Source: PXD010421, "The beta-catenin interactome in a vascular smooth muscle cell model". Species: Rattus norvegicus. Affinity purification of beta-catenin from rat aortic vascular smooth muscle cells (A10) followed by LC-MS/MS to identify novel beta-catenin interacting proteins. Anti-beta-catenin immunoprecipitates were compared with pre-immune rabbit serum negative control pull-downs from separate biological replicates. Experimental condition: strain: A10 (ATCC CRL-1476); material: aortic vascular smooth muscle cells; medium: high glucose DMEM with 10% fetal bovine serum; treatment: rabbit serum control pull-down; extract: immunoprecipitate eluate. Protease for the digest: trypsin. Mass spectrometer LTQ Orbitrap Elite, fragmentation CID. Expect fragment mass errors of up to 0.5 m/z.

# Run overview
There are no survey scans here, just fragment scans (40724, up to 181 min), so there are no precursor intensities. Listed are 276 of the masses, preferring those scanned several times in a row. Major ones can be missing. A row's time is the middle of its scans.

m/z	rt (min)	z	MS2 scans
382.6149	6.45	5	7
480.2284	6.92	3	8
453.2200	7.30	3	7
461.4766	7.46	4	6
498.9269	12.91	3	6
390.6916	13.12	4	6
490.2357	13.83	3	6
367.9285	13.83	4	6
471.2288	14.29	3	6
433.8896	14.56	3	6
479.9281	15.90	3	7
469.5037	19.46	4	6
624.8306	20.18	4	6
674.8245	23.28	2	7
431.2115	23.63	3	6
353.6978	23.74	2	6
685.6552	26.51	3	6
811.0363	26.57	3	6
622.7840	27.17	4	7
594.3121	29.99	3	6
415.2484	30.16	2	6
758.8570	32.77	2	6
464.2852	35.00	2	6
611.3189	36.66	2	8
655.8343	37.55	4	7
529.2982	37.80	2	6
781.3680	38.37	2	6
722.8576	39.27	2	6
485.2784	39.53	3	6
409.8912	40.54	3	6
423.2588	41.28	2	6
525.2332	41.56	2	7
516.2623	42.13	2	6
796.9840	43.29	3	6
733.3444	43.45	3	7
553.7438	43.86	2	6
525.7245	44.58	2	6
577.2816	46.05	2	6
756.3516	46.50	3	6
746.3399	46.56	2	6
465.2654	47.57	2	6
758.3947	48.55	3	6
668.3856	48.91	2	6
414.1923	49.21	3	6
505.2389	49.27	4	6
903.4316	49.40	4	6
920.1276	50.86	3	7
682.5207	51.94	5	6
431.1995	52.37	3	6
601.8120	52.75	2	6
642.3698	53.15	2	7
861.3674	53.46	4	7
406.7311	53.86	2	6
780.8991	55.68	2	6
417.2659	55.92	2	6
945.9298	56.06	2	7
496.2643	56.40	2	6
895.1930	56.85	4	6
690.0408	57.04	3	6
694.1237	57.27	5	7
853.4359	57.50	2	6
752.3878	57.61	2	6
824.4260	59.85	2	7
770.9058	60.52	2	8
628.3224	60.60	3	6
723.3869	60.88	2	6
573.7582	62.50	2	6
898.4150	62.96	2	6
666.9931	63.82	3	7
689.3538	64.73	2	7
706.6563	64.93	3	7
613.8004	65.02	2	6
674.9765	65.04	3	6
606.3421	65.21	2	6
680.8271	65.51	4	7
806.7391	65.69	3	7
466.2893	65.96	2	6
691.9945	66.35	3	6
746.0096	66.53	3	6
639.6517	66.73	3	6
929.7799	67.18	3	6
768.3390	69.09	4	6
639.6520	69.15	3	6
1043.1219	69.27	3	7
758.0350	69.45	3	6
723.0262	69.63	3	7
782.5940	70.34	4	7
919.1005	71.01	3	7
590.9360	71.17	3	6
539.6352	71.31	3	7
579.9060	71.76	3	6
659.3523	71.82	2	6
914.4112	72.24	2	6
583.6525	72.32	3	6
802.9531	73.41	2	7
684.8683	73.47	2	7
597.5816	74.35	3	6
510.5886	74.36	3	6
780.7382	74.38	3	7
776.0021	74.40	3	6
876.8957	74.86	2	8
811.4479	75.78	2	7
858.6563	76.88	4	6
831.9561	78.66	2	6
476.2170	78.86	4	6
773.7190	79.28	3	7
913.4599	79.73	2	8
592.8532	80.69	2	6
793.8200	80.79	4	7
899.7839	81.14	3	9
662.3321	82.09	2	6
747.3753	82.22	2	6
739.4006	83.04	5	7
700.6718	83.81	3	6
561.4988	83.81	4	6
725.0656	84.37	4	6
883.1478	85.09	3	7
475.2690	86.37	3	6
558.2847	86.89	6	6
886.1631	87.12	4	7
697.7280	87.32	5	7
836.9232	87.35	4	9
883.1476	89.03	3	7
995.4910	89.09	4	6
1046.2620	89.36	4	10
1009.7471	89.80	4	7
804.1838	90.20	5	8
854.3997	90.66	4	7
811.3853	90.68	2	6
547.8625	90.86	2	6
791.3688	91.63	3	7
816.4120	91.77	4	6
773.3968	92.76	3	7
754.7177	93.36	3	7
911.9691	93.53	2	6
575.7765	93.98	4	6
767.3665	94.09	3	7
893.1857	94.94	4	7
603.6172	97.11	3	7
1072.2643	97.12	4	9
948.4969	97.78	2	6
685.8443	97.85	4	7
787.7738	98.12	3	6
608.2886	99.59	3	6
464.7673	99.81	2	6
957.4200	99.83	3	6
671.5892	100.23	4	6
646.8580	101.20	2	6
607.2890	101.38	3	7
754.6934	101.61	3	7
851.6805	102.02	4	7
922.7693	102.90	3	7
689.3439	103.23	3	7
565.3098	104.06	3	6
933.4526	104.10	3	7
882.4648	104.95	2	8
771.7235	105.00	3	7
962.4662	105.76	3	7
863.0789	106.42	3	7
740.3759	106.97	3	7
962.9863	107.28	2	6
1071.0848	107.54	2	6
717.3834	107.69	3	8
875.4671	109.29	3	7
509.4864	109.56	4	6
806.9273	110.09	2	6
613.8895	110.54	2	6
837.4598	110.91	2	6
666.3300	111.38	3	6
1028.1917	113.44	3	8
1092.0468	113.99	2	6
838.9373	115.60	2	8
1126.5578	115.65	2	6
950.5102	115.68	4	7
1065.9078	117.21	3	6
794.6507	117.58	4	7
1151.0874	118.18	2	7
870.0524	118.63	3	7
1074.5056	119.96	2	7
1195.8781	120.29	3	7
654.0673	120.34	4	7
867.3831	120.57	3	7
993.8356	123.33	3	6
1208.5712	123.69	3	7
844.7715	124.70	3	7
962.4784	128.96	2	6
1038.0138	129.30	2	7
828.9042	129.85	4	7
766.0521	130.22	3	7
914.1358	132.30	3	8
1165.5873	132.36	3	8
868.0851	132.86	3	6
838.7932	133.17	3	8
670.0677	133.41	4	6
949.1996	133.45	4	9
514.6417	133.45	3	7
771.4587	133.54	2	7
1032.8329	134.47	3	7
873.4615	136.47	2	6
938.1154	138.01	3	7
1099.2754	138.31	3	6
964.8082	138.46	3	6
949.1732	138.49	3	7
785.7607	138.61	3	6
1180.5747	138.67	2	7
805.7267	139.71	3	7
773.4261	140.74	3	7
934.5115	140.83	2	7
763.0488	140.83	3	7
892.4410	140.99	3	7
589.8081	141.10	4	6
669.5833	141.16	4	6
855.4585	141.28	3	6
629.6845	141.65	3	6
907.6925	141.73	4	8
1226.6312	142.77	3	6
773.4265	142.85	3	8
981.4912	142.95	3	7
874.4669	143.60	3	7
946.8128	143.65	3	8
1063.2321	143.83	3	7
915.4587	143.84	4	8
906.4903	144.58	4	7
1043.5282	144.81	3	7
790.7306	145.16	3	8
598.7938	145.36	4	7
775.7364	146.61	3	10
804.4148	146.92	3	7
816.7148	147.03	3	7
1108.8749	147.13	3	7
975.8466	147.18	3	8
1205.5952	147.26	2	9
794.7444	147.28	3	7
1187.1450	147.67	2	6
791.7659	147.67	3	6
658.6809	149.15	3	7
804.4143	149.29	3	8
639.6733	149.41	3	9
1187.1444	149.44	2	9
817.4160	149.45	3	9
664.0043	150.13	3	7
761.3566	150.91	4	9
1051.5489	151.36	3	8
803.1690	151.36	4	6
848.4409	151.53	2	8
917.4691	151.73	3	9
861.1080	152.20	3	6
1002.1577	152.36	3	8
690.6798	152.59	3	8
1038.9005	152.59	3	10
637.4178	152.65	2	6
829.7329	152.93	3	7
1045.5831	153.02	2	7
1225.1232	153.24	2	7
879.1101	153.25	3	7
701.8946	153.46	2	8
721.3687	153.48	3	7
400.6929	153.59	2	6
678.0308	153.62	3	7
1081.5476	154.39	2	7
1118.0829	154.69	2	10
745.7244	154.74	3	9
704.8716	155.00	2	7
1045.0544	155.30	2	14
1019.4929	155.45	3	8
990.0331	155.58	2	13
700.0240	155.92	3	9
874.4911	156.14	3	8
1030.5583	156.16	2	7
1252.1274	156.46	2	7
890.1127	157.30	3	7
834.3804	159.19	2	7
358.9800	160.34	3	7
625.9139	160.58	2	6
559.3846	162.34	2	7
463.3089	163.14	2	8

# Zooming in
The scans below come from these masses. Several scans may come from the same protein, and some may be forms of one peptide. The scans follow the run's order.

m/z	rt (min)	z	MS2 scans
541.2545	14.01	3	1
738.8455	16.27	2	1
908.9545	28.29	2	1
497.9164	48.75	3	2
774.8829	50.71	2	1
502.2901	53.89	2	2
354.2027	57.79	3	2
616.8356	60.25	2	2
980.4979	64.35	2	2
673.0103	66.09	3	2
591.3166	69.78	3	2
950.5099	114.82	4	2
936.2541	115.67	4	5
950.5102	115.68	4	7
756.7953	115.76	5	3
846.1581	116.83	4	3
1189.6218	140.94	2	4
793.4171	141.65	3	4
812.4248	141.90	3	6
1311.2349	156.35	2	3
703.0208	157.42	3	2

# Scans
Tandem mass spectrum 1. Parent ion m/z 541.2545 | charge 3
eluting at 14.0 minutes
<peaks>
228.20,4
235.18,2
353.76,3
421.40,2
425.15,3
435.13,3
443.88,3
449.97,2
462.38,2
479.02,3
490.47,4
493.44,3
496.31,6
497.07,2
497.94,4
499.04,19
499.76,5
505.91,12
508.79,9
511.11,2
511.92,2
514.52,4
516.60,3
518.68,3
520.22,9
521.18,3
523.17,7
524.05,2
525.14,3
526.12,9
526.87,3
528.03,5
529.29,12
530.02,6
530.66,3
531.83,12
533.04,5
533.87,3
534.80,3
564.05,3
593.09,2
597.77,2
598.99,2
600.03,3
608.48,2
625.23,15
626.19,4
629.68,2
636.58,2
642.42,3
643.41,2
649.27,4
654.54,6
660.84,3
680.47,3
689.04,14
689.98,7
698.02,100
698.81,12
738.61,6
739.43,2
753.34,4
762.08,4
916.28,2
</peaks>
Fragment ions:
425.15: y3 +YDK
496.31: y4 +A
625.23: y5 +E
753.34: y6 +Q
916.28: y7 +Y
698.02: y11²⁺
228.20: b2 +VK
462.38: b4 +PH
499.04: b8²⁺
689.04: y11-H2O²⁺
626.19: y5 13C
ID: VKPHEDYQEAYDK
Probability correct: 0.99
Source protein: H/ACA ribonucleoprotein complex subunit 2 (Nhp2, A6HE60)

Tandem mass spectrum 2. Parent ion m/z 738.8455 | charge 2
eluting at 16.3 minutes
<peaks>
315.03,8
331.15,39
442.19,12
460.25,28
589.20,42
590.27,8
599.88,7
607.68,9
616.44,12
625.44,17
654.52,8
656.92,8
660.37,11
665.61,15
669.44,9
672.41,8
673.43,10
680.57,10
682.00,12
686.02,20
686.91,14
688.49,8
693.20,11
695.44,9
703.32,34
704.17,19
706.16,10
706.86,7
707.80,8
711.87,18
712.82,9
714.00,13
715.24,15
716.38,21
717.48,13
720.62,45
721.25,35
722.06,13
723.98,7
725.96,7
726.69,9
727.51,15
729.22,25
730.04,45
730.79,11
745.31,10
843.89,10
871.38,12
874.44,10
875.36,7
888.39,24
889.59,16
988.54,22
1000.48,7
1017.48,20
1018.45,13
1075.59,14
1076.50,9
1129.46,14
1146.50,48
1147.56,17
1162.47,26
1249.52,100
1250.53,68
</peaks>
Fragment ions:
331.15: y3 +PSK
460.25: y4 +E
589.20: y5 +E
745.31: y7 +GV
874.44: y8 +E
988.54: y9 +N
1075.59: y10 +S
1162.47: y11 +S
1249.52: y12 +S
625.44: y12²⁺
682.00: y13²⁺ +I
315.03: b3 +(cam)-GIS
888.39: b9
1017.48: b10 +E
1146.50: b11 +E
442.19: y4-H2O
715.24: b7-NH3
871.38: b9-NH3
1000.48: b10-NH3
1129.46: b11-NH3
730.04: precursor-H2O²⁺
590.27: y5 13C
875.36: y8 13C
889.59: b9 13C
1018.45: b10 13C
1076.50: y10 13C
1147.56: b11 13C
1250.53: y12 13C
ID: (cam)-GISSSNEGVEEPSK
Probability correct: 0.85
Source protein: CDKN2A-interacting protein (Cdkn2aip, Q5U2X0)

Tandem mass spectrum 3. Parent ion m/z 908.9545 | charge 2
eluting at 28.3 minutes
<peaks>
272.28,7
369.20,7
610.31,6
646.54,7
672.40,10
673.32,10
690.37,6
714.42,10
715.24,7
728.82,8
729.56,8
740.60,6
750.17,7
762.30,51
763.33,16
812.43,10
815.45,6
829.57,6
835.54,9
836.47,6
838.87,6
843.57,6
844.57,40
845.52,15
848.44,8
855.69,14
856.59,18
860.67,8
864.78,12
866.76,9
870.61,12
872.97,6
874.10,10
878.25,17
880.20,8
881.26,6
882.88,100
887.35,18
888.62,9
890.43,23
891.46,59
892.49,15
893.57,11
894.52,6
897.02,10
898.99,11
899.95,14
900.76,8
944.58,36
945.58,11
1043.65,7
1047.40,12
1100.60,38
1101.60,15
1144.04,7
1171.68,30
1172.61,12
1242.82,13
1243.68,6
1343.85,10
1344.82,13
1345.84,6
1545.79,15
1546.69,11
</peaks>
Fragment ions:
272.28: y2 +PR
714.42: y6
843.57: y7 +E
944.58: y8 +T
1043.65: y9 +V
1100.60: y10 +G
1171.68: y11 +A
1242.82: y12 +A
1343.85: y13 +T
672.40: y13²⁺
646.54: b7
1545.79: b16
899.95: precursor-H2O²⁺
945.58: y8 13C
1101.60: y10 13C
1172.61: y11 13C
1243.68: y12 13C
1546.69: b16 13C
ID: STGDITAAGVTEANKEPR
Probability correct: 0.99
Source protein: Tight junction protein 2 (Tjp2, A0ABK0LFN1)

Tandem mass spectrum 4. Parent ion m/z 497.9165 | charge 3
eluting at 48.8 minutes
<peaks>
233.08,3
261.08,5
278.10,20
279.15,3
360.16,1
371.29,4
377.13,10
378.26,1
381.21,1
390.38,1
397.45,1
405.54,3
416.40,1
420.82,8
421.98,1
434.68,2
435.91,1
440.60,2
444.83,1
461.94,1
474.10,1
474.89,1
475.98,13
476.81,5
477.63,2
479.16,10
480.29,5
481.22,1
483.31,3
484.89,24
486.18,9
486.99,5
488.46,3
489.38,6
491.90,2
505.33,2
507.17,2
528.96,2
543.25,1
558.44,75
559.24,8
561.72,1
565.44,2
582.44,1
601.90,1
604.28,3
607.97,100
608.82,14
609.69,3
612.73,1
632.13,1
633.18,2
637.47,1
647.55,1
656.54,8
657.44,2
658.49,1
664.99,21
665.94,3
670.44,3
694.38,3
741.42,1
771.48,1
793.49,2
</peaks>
Fragment ions:
505.33: y4
604.28: y5 +V
371.29: y6²⁺ +H
420.82: y7²⁺ +V
484.89: y8²⁺ +Q
558.44: y9²⁺ +F
607.97: y10²⁺ +V
664.99: y11²⁺ +N
278.10: b2 +YN
377.13: b3 +V
475.98: y8-H2O²⁺
261.08: b2-NH3
507.17: b4-NH3
378.26: b3 13C
ID: YNVFQVHVDSQR
Probability correct: 0.99
Source protein: SEC24 homolog D, COPII coat complex component (ENSRNOG00000070921, A0A8I6AII2)

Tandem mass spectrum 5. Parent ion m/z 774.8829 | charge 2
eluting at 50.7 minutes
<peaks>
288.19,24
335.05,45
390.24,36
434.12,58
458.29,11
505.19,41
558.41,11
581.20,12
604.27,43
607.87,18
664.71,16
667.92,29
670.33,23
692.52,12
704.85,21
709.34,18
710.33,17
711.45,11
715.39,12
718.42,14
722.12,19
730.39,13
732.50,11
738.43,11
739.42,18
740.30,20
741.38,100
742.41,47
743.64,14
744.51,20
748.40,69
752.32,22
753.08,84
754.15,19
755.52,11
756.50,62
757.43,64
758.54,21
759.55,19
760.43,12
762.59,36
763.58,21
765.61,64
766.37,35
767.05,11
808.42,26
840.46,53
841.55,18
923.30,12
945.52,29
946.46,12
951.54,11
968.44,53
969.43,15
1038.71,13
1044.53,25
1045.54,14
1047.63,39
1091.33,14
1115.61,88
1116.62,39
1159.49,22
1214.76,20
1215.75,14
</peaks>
Relative to scan 4, the neutral mass is about 57.02 Da heavier. Shared peaks include that scan's y4, y5, y9²⁺ and y10²⁺. Moved by the same mass: scan 4's b2 to 335.05, b3 to 434.12.
Fragment ions:
390.24: y3 +SQR
505.19: y4 +D
604.27: y5 +V
741.38: y6 +H
840.46: y7 +V
968.44: y8 +Q
1115.61: y9 +F
558.41: y9²⁺
1214.76: y10 +V
607.87: y10²⁺
335.05: b2 +(cam)-YN
434.12: b3 +V
581.20: b4 +F
709.34: b5 +Q
808.42: b6 +V
945.52: b7 +H
1044.53: b8 +V
1159.49: b9 +D
765.61: precursor-H2O²⁺
742.41: y6 13C
841.55: y7 13C
946.46: b7 13C
969.43: y8 13C
1045.54: b8 13C
1116.62: y9 13C
1215.75: y10 13C
ID: (cam)-YNVFQVHVDSQR
Probability correct: 0.85
Source protein: SEC24 homolog D, COPII coat complex component (ENSRNOG00000070921, A0A8I6AII2)

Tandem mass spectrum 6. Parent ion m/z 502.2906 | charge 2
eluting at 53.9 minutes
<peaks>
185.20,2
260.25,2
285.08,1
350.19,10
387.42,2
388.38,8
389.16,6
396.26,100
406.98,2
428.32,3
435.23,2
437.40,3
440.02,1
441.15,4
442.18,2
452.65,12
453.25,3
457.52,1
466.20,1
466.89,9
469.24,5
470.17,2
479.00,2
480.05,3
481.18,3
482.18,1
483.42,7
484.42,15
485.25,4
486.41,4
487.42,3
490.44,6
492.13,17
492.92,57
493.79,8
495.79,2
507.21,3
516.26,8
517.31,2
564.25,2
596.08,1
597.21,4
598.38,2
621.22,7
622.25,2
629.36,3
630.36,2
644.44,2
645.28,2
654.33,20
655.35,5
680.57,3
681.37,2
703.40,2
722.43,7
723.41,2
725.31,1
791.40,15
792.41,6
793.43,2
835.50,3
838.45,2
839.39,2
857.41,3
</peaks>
Fragment ions:
507.21: y4
654.33: y5 +F
791.40: y6 +H
396.26: y6²⁺
452.65: y7²⁺ +L
350.19: b3 +VLH
857.41: b7
839.39: b7-H2O
185.20: a2
492.92: precursor-H2O²⁺
655.35: y5 13C
792.41: y6 13C
ID: VLHFFNVK
Probability correct: 0.99
Source protein: SEC24 homolog D, COPII coat complex component (ENSRNOG00000070921, A0A8I6AII2)

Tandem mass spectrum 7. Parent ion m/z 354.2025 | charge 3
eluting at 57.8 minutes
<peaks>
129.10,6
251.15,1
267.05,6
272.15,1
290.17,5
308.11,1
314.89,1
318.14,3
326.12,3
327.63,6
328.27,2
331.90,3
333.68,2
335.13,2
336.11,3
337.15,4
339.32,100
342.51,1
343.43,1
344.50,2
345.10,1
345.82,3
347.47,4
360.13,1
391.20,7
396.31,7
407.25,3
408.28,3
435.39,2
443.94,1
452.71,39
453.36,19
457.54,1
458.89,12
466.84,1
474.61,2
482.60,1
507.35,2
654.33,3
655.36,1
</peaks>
Relative to scan 6, this peptide measures about 57.02 Da heavier. The peaks in common include scan 6's y5, y6²⁺ and y7²⁺. Moved by the same mass: that scan's b3 to 407.25.
Fragment ions:
654.33: y5
327.63: y5²⁺
396.31: y6²⁺ +H
452.71: y7²⁺ +L
407.25: b3 +(cam)-VLH
655.36: y5 13C
ID: (cam)-VLHFFNVK
Probability correct: 0.85
Source protein: SEC24 homolog D, COPII coat complex component (ENSRNOG00000070921, A0A8I6AII2)

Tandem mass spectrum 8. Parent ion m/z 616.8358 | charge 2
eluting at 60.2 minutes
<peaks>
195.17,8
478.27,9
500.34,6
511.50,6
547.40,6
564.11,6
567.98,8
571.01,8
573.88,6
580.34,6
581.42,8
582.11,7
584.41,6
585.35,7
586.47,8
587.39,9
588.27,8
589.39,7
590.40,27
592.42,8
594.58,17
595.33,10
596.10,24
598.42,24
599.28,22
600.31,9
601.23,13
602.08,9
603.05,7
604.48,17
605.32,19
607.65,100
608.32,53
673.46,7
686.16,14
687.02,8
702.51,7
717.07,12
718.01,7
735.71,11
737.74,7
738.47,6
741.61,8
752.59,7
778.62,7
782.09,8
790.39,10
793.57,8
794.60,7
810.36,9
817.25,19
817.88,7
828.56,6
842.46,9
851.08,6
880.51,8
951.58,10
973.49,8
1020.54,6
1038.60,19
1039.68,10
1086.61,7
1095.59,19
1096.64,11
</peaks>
Fragment ions:
547.40: y5
793.57: y7 +FV
880.51: y8 +S
951.58: y9 +A
1038.60: y10 +S
1095.59: y11 +G
195.17: b2 +HG
587.39: b6
686.16: b7 +V
973.49: b10 +SSL
1086.61: b11 +L
1020.54: y10-H2O
842.46: b9-H2O
607.65: precursor-H2O²⁺
1039.68: y10 13C
1096.64: y11 13C
ID: HGSASFVSSLLK
Probability correct: 0.99
Source protein: CDKN2A-interacting protein (Cdkn2aip, Q5U2X0)

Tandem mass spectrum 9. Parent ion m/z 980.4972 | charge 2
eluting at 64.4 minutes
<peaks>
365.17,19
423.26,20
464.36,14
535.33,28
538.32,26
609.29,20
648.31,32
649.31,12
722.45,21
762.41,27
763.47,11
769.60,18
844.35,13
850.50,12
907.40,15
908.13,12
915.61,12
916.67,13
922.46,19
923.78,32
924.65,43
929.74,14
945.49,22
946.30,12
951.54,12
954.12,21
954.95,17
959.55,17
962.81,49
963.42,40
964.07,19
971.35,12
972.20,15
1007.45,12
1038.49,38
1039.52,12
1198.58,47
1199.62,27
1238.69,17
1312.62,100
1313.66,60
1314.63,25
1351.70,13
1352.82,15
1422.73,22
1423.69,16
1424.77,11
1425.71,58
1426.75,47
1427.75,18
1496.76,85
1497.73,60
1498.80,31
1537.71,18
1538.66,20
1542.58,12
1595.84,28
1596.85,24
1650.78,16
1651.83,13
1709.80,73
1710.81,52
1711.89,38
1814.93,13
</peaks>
Fragment ions:
423.26: y3 +LYK
538.32: y4 +D
609.29: y5 +A
722.45: y6 +L
850.50: y7 +Q
951.54: y8 +T
1038.49: y9 +S
1198.58: y10 +C(cam)
1312.62: y11 +N
1425.71: y12 +L
1496.76: y13 +A
1595.84: y14 +V
1709.80: y15 +N
923.78: y16²⁺ +H
365.17: b3 +IHN
464.36: b4 +V
535.33: b5 +A
648.31: b6 +L
762.41: b7 +N
922.46: b8 +C(cam)
1238.69: b11 +STQ
1351.70: b12 +L
1422.73: b13 +A
1537.71: b14 +D
769.60: b14²⁺
1650.78: b15 +L
971.35: precursor-H2O²⁺
649.31: b6 13C
763.47: b7 13C
1039.52: y9 13C
1199.62: y10 13C
1313.66: y11 13C
1423.69: b13 13C
1426.75: y12 13C
1497.73: y13 13C
1538.66: b14 13C
1596.85: y14 13C
1651.83: b15 13C
1710.81: y15 13C
ID: IHNVALNC(cam)STQLADLYK
Probability correct: 0.99
Source protein: SEC24 homolog D, COPII coat complex component (ENSRNOG00000070921, A0A8I6AII2)

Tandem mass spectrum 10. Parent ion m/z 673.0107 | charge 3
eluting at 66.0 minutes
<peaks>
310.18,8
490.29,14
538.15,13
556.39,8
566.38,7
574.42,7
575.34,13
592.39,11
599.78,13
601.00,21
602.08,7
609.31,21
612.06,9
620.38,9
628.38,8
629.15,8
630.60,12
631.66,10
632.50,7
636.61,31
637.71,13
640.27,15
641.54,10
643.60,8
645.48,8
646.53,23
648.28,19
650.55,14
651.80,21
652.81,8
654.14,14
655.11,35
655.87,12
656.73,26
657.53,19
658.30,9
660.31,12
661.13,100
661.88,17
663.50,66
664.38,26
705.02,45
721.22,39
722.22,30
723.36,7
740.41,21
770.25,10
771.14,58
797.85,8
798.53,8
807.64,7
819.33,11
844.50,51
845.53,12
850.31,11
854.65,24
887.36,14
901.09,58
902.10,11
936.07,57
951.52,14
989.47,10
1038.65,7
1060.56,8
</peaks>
Compared with scan 9, the neutral mass is about 57.03 Da heavier. Shared peaks include scan 9's y4, y5, y7, y8 and y9. Moved by the same mass, divided by the ion's charge: that scan's b7 to 819.33, b14²⁺ to 797.85.
Fragment ions:
310.18: y2 +YK
538.15: y4 +DL
609.31: y5 +A
850.31: y7 +QL
951.52: y8 +T
1038.65: y9 +S
599.78: y10²⁺ +C(cam)
656.73: y11²⁺ +N
798.53: y14²⁺ +VAL
819.33: b7
490.29: b8²⁺ +C(cam)
797.85: b14²⁺
936.07: b16²⁺ +LY
705.02: b12²⁺ or b6
ID: (cam)-IHNVALNC(cam)STQLADLYK
Probability correct: 0.60
Other candidates: IH(cam)NVALNC(cam)STQLADLYK (0.15)
These differ only in where the modification sits.
Source protein: SEC24 homolog D, COPII coat complex component (ENSRNOG00000070921, A0A8I6AII2), if the peptide is right

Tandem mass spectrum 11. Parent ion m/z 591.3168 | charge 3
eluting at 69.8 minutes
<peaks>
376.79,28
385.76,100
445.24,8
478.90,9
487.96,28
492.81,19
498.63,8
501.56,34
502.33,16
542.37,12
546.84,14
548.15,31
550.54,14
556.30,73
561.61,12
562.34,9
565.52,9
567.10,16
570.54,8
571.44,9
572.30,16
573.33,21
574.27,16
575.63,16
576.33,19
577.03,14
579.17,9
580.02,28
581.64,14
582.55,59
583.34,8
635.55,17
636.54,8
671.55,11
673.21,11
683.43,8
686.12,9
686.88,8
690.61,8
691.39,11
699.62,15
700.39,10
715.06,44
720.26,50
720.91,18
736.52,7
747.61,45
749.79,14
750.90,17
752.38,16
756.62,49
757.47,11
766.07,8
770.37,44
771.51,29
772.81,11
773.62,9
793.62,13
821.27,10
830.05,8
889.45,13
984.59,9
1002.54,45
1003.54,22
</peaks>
Fragment ions:
572.30: y6
673.21: y7 +T
770.37: y8 +P
385.76: y8²⁺
756.62: y14²⁺
830.05: y15²⁺ +F
889.45: b7
445.24: b7²⁺
1002.54: b8 +L
501.56: b8²⁺
550.54: b9²⁺ +P
736.52: b13²⁺
1003.54: b8 13C
ID: LFIFH(cam)SSLPTAEAPGK
Probability correct: 0.65
Other candidates: (cam)-LFIFHSSLPTAEAPGK (0.05)
These differ only in where the modification sits.
Source protein: SEC24 homolog D, COPII coat complex component (ENSRNOG00000070921, A0A8I6AII2), if the peptide is right

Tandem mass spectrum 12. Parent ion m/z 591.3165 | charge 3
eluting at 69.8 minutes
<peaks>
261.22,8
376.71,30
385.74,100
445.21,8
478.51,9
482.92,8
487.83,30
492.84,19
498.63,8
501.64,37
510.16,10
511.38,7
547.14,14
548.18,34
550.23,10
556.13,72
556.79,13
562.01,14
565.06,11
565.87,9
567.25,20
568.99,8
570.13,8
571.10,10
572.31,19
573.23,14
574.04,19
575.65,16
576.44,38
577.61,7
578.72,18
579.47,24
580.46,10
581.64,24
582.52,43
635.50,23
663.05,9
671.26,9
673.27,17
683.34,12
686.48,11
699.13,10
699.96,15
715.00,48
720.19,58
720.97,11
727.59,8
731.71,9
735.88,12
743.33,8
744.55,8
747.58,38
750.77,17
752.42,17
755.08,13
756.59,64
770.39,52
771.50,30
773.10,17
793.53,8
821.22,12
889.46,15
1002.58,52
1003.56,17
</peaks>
Fragment ions:
572.31: y6
673.27: y7 +T
770.39: y8 +P
385.74: y8²⁺
699.96: y13²⁺
756.59: y14²⁺ +I
261.22: b2 +LF
889.46: b7
445.21: b7²⁺
1002.58: b8 +L
501.64: b8²⁺
550.23: b9²⁺ +P
492.84: b8-H2O²⁺
727.59: b13-H2O²⁺
771.50: y8 13C
1003.56: b8 13C
ID: LFIFH(cam)SSLPTAEAPGK
Probability correct: 0.60
Other candidates: (cam)-LFIFHSSLPTAEAPGK (0.10)
These differ only in where the modification sits.
Source protein: SEC24 homolog D, COPII coat complex component (ENSRNOG00000070921, A0A8I6AII2), if the peptide is right

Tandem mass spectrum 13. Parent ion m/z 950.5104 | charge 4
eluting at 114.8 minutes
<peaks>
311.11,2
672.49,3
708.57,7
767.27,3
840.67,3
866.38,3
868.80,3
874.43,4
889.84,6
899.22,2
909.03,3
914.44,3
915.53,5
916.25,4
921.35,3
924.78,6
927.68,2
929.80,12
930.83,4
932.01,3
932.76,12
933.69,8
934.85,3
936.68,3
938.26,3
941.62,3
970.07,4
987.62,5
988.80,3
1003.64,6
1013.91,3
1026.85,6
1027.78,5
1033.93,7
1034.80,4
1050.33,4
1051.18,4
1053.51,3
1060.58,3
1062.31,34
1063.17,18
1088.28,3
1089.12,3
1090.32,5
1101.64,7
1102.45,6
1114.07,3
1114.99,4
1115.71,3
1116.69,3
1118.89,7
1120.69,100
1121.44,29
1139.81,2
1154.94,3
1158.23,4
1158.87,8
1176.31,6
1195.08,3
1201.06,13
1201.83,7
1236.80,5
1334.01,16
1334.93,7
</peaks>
Fragment ions:
1062.31: y19²⁺
1334.01: y24²⁺
1120.69: y31³⁺
1201.06: y33³⁺ +QI
1236.80: b23²⁺
311.11: b3-NH3
987.62: b10-H2O
1115.71: b11-H2O
1116.69: b11-NH3
988.80: b10-H2O 13C
ID: QAQIPLAAVIKPFADIPSNE(cam)TPLYLVNHGESGPVR
Probability correct: 0.25
Other candidates: QAQIPLAAVIKPFAD(cam)IPSNETPLYLVNHGESGPVR (0.20); QAQIPLAAVIKPFADIPSNETPLYLVNH(cam)GESGPVR (0.15); QAQIPLAAVIKPFADIPSNETPLYLVNHGE(cam)SGPVR (0.05)
These differ only in where the modification sits.
Source protein: SEC24 homolog D, COPII coat complex component (ENSRNOG00000070921, A0A8I6AII2), if the peptide is right

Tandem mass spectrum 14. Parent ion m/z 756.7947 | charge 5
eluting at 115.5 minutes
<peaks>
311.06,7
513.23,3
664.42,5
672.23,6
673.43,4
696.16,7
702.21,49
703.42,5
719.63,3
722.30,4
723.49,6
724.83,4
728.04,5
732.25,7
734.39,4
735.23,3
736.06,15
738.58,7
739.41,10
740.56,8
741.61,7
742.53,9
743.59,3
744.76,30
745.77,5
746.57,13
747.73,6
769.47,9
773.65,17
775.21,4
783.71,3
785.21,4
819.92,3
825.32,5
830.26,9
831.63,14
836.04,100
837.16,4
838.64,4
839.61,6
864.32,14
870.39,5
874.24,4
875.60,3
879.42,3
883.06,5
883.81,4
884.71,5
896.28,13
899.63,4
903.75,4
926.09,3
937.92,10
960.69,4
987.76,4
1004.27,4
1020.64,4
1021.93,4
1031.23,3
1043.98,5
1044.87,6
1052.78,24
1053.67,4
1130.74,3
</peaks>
Fragment ions:
769.47: y14²⁺
960.69: y17²⁺ +NE(ca)T
1052.78: y19²⁺ +PS
702.21: y19³⁺
722.30: b7
773.65: b15-H2O²⁺
ID: QAQIPLAAVIKPFADIPSNETPLYLVNHGESGPVR plus a calcium ion in place of two protons (+37.947 Da), site not determined
Probability correct: 0.40
Source protein: SEC24 homolog D, COPII coat complex component (ENSRNOG00000070921, A0A8I6AII2), if the peptide is right

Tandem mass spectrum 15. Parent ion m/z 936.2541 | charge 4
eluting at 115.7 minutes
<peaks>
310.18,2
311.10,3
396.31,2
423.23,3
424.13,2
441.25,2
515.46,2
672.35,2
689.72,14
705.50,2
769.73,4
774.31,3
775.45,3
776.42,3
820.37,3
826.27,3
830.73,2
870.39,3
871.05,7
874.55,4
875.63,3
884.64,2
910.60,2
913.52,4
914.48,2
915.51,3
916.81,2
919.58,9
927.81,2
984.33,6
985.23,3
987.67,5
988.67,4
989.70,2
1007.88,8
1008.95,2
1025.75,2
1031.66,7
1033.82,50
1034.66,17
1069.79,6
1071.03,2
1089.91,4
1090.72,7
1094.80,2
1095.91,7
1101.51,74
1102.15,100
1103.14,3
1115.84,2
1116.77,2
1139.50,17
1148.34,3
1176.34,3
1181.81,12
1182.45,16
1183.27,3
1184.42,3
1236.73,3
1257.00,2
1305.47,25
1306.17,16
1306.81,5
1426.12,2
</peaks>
Fragment ions:
884.64: y16²⁺
1305.47: y24²⁺
1101.51: y31³⁺
1181.81: y33³⁺ +QI
441.25: b4
311.10: b3-NH3
423.23: b4-H2O
776.42: b8-NH3
874.55: b9-H2O
987.67: b10-H2O
689.72: b13²⁺ or y19³⁺
1033.82: y19²⁺ or b29³⁺
875.63: b9-H2O 13C
ID: QAQIPLAAVIKPFADIPSNETPLYLVNHGESGPVR
Probability correct: 0.99
Source protein: SEC24 homolog D, COPII coat complex component (ENSRNOG00000070921, A0A8I6AII2)

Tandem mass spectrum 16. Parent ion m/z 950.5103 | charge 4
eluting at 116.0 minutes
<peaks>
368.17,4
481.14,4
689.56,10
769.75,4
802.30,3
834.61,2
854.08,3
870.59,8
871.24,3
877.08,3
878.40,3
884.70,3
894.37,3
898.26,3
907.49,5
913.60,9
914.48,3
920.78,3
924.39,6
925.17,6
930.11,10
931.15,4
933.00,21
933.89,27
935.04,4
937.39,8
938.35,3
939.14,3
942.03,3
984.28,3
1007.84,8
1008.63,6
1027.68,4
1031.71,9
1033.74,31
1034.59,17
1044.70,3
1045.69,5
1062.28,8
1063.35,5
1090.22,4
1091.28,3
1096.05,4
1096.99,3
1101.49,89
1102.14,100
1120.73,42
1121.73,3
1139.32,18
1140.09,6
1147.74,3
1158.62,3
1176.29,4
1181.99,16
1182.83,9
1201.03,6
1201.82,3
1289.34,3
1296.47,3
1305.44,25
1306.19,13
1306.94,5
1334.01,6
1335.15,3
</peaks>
Fragment ions: none
ID: unidentified

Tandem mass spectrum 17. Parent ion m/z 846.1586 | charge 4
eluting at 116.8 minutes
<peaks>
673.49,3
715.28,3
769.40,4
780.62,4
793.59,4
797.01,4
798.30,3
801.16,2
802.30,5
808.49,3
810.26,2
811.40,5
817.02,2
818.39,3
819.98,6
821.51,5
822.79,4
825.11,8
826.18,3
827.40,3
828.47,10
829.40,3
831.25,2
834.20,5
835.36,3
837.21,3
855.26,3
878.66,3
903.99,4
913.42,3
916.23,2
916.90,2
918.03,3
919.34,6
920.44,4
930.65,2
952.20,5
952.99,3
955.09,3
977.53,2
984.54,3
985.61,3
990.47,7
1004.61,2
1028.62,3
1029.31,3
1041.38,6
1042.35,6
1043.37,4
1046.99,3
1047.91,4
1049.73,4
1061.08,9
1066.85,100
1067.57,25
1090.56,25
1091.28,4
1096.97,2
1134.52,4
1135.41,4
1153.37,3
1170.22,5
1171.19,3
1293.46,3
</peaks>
Fragment ions:
802.30: y7
ID: LAGGNDVGIFVAGIQEGTSAEQEGLQEGDQILK with a calcium ion in place of two protons (+37.947 Da) (unlocalised)
Probability correct: 0.40
Source protein: Tight junction protein 2 (Tjp2, A0ABK0LFN1), if the peptide is right

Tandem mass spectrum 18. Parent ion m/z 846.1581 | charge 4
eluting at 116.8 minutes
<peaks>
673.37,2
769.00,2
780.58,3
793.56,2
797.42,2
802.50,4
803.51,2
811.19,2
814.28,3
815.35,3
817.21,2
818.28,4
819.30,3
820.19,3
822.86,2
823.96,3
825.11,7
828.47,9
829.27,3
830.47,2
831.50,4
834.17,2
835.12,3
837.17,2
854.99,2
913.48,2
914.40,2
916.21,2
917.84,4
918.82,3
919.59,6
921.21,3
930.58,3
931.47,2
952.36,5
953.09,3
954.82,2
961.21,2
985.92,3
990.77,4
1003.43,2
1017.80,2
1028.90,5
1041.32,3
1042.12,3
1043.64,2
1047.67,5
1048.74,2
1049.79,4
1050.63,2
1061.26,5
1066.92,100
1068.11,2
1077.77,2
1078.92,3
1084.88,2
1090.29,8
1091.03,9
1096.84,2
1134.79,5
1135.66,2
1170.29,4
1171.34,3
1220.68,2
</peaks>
Fragment ions:
673.37: y6
802.50: y7 +E
930.58: y8 +Q
797.42: b9
803.51: y7 13C
931.47: y8 13C
ID: LAGGNDVGIFVAGIQEGTSAEQEGLQEGDQILK and a calcium ion in place of two protons (+37.947 Da), position not fixed by the fragments
Probability correct: 0.40
Source protein: Tight junction protein 2 (Tjp2, A0ABK0LFN1), if the peptide is right

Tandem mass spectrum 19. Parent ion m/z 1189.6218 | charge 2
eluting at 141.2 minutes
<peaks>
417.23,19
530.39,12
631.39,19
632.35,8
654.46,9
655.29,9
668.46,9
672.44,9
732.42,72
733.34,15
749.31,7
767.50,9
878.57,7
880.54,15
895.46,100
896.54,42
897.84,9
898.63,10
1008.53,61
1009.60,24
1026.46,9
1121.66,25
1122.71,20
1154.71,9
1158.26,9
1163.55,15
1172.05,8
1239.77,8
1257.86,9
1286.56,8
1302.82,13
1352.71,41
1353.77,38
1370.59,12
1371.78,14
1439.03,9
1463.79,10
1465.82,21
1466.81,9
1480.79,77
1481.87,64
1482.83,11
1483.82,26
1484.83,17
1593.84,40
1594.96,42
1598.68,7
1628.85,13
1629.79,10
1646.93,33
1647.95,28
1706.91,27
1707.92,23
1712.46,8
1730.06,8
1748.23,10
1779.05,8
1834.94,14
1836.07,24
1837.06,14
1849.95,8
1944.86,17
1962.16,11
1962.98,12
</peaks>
Fragment ions:
417.23: y4
530.39: y5 +I
631.39: y6 +T
732.42: y7 +T
895.46: y8 +Y
1008.53: y9 +L
1121.66: y10 +L
1352.71: y12 +C(cam)A
1480.79: y13 +Q
1593.84: y14 +I
1706.91: y15 +L
1834.94: y17 +GA
672.44: b7
898.63: b9 +LI
1026.46: b10 +Q
1370.59: b13 +C(cam)AL
1483.82: b14 +L
1646.93: b15 +Y
1962.16: b18 +TTI
878.57: y8-NH3
1463.79: y13-NH3
654.46: b7-H2O
767.50: b8-H2O
880.54: b9-H2O
1465.82: b14-H2O
1628.85: b15-H2O
632.35: y6 13C
733.34: y7 13C
896.54: y8 13C
1122.71: y10 13C
1353.77: y12 13C
1481.87: y13 13C
1484.83: b14 13C
1594.96: y14 13C
1647.95: b15 13C
1707.92: y15 13C
1962.98: b18 13C
ID: LSEDVGALIQC(cam)ALLYTTIGGQR
Probability correct: 0.99
Source protein: SEC24 homolog D, COPII coat complex component (ENSRNOG00000070921, A0A8I6AII2)

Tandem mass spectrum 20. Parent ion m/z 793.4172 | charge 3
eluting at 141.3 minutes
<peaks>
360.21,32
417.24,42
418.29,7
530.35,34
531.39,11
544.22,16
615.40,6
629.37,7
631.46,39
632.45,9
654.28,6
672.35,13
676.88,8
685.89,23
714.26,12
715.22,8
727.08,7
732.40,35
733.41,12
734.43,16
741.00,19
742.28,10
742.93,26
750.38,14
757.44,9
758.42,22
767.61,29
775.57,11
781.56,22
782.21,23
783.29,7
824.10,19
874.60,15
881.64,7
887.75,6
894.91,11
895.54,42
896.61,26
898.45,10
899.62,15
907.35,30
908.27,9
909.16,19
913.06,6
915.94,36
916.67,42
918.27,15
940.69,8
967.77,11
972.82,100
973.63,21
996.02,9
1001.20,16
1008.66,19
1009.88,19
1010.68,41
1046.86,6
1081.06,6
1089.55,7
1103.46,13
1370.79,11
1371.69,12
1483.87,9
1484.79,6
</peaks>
Same neutral mass as scan 19, at another charge and at about the same time. Shared peaks include that scan's b13, b14, y4, y5, y6, y7, y8 and y9.
Fragment ions:
360.21: y3 +GQR
417.24: y4 +G
530.35: y5 +I
631.46: y6 +T
732.40: y7 +T
895.54: y8 +Y
1008.66: y9 +L
741.00: y13²⁺
918.27: y17²⁺
967.77: y18²⁺ +V
1089.55: y20²⁺ +ED
544.22: b5
672.35: b7 +GA
898.45: b9 +LI
629.37: b12²⁺ +QC(cam)A
1370.79: b13 +L
685.89: b13²⁺
1483.87: b14 +L
742.28: b14²⁺
824.10: b15²⁺ +Y
874.60: b16²⁺ +T
909.16: y17-H2O²⁺
654.28: b7-H2O
915.94: b17-H2O²⁺
972.82: b18-H2O²⁺
1001.20: b19-H2O²⁺
757.44: a8
418.29: y4 13C
531.39: y5 13C
632.45: y6 13C
733.41: y7 13C
896.61: y8 13C
1371.69: b13 13C
1484.79: b14 13C
ID: LSEDVGALIQC(cam)ALLYTTIGGQR
Probability correct: 0.99
Source protein: SEC24 homolog D, COPII coat complex component (ENSRNOG00000070921, A0A8I6AII2)

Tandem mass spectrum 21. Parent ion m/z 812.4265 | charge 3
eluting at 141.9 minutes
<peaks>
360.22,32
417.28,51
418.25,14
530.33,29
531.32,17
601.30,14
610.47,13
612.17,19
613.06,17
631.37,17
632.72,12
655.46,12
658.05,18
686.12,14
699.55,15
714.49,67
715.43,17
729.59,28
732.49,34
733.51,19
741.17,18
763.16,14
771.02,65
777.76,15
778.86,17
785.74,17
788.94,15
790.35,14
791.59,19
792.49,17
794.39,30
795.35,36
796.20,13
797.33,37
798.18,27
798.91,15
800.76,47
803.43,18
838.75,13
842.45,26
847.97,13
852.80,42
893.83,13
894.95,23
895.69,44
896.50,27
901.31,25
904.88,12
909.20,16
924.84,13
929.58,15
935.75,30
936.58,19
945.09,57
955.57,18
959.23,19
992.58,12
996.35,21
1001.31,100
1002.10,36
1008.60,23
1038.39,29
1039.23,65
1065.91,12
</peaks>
Compared with scan 20, the neutral mass is about 57.03 Da heavier. The peaks in common include that scan's y3, y4, y5, y6, y7, y8, y9 and y13²⁺. Moved by the same mass, divided by the ion's charge: that scan's b5 to 601.30, b9 to 955.57, b12²⁺ to 658.05, b13²⁺ to 714.49, b14²⁺ to 771.02.
Fragment ions:
360.22: y3 +GQR
417.28: y4 +G
530.33: y5 +I
631.37: y6 +T
732.49: y7 +T
895.69: y8 +Y
1008.60: y9 +L
741.17: y13²⁺
797.33: y14²⁺ +I
601.30: b5
842.45: b8 +GAL
955.57: b9 +I
658.05: b12²⁺ +QC(cam)A
714.49: b13²⁺ +L
771.02: b14²⁺ +L
852.80: b15²⁺ +Y
1001.31: b18-H2O²⁺
418.25: y4 13C
733.51: y7 13C
896.50: y8 13C
ID: (cam)-LSEDVGALIQC(cam)ALLYTTIGGQR
Probability correct: 0.65
Source protein: SEC24 homolog D, COPII coat complex component (ENSRNOG00000070921, A0A8I6AII2), if the peptide is right

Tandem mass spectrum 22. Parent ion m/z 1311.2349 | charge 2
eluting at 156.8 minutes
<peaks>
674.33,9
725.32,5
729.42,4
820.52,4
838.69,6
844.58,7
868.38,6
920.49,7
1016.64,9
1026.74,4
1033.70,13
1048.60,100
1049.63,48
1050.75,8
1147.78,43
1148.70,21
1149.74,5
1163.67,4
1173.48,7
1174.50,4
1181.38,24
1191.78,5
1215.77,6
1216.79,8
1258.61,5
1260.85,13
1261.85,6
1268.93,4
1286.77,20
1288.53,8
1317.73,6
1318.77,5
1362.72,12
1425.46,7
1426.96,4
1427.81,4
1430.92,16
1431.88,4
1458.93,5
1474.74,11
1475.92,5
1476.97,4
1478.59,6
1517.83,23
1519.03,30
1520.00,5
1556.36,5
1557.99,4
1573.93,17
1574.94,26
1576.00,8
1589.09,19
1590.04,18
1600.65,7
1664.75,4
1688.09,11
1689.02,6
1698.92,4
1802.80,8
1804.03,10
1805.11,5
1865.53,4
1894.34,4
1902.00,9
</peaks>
Fragment ions:
725.32: y7
838.69: y8 +L
1048.60: y10 +PL
1147.78: y11 +V
1260.85: y12 +L
1317.73: y13 +G
1430.92: y14 +L
1517.83: y15 +S
1589.09: y16 +A
1688.09: y17 +V
844.58: y17²⁺
1802.80: y18 +D
1902.00: y19 +V
1181.38: y23²⁺
1033.70: b9
1191.78: b11 +AS
1474.74: b14 +LGL
1573.93: b15 +V
820.52: y8-H2O
1016.64: b9-NH3
1286.77: b12-H2O
1163.67: a11
1049.63: y10 13C
1148.70: y11 13C
1261.85: y12 13C
1318.77: y13 13C
1431.88: y14 13C
1475.92: b14 13C
1590.04: y16 13C
1689.02: y17 13C
ID: LFPSQFVDVASLGLVPLLTGGSLYK
Probability correct: 0.99
Source protein: SEC24 homolog D, COPII coat complex component (ENSRNOG00000070921, A0A8I6AII2)

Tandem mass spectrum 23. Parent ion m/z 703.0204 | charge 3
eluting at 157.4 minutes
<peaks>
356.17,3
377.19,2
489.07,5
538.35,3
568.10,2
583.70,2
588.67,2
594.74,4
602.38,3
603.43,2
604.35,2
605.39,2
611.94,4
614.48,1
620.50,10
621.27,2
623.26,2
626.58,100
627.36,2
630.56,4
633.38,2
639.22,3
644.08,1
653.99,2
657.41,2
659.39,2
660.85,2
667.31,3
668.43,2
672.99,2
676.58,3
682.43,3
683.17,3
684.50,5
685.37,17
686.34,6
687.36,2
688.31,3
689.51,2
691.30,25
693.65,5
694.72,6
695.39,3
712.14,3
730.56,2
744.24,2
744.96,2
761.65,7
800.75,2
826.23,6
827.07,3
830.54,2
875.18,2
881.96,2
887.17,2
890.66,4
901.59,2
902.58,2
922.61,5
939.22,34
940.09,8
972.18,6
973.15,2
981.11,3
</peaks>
Fragment ions:
489.07: y5
939.22: y18²⁺
685.37: b6
686.34: b6 13C
ID: ETPEEVAAEVLAEVITAAVK and a calcium ion in place of two protons (+37.947 Da), position not fixed by the fragments
Probability correct: 0.90
Source protein: A-kinase anchor protein 8 (Akap8, Q63014)

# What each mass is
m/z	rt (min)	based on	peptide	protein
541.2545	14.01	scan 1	VKPHEDYQEAYDK	Nhp2
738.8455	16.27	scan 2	(cam)-GISSSNEGVEEPSK	Cdkn2aip
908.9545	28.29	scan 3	STGDITAAGVTEANKEPR	Tjp2
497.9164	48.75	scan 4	YNVFQVHVDSQR	SEC24 homolog D, COPII coat complex component (A0A8I6AII2)
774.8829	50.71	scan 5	(cam)-YNVFQVHVDSQR	SEC24 homolog D, COPII coat complex component (A0A8I6AII2)
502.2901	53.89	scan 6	VLHFFNVK	SEC24 homolog D, COPII coat complex component (A0A8I6AII2)
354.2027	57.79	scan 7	(cam)-VLHFFNVK	SEC24 homolog D, COPII coat complex component (A0A8I6AII2)
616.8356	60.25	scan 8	HGSASFVSSLLK	Cdkn2aip
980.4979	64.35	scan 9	IHNVALNC(cam)STQLADLYK	SEC24 homolog D, COPII coat complex component (A0A8I6AII2)
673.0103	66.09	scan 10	(cam)-IHNVALNC(cam)STQLADLYK (uncertain)	SEC24 homolog D, COPII coat complex component (A0A8I6AII2), if the peptide is right
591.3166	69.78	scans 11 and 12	LFIFH(cam)SSLPTAEAPGK (uncertain)	SEC24 homolog D, COPII coat complex component (A0A8I6AII2), if the peptide is right
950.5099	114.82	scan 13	QAQIPLAAVIKPFADIPSNE(cam)TPLYLVNHGESGPVR (only a guess)	SEC24 homolog D, COPII coat complex component (A0A8I6AII2), if the peptide is right
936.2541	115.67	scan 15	QAQIPLAAVIKPFADIPSNETPLYLVNHGESGPVR	SEC24 homolog D, COPII coat complex component (A0A8I6AII2)
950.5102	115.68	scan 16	not assigned	-
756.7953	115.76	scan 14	QAQIPLAAVIKPFADIPSNETPLYLVNHGESGPVR with a calcium ion in place of two protons (+37.947 Da); the site is not settled (only a guess)	SEC24 homolog D, COPII coat complex component (A0A8I6AII2), if the peptide is right
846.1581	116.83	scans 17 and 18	LAGGNDVGIFVAGIQEGTSAEQEGLQEGDQILK, carrying a calcium ion in place of two protons (+37.947 Da) at an undetermined site (only a guess)	Tjp2, if the peptide is right
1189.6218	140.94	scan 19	LSEDVGALIQC(cam)ALLYTTIGGQR	SEC24 homolog D, COPII coat complex component (A0A8I6AII2)
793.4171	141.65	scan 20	LSEDVGALIQC(cam)ALLYTTIGGQR	SEC24 homolog D, COPII coat complex component (A0A8I6AII2)
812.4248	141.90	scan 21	(cam)-LSEDVGALIQC(cam)ALLYTTIGGQR (uncertain)	SEC24 homolog D, COPII coat complex component (A0A8I6AII2), if the peptide is right
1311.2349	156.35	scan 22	LFPSQFVDVASLGLVPLLTGGSLYK	SEC24 homolog D, COPII coat complex component (A0A8I6AII2)
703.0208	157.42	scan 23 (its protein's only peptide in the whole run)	ETPEEVAAEVLAEVITAAVK with a calcium ion in place of two protons (+37.947 Da) (unlocalised)	Akap8 (rests on one peptide)

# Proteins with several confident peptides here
- Scans 2 and 8: 2 peptides of CDKN2A-interacting protein (Cdkn2aip, Q5U2X0). These scans cover residues 122-135 and 232-243 of its 570 residues.
- Scans 4, 5, 6, 7, 9, 15, 19, 20 and 22: 6 peptides of SEC24 homolog D, COPII coat complex component (ENSRNOG00000070921, A0A8I6AII2). These scans cover residues 348-382, 513-520, 656-692, 757-778 and 782-798 of its 1052 residues. Scans 10, 11, 12, 13, 14 and 21 may belong here too.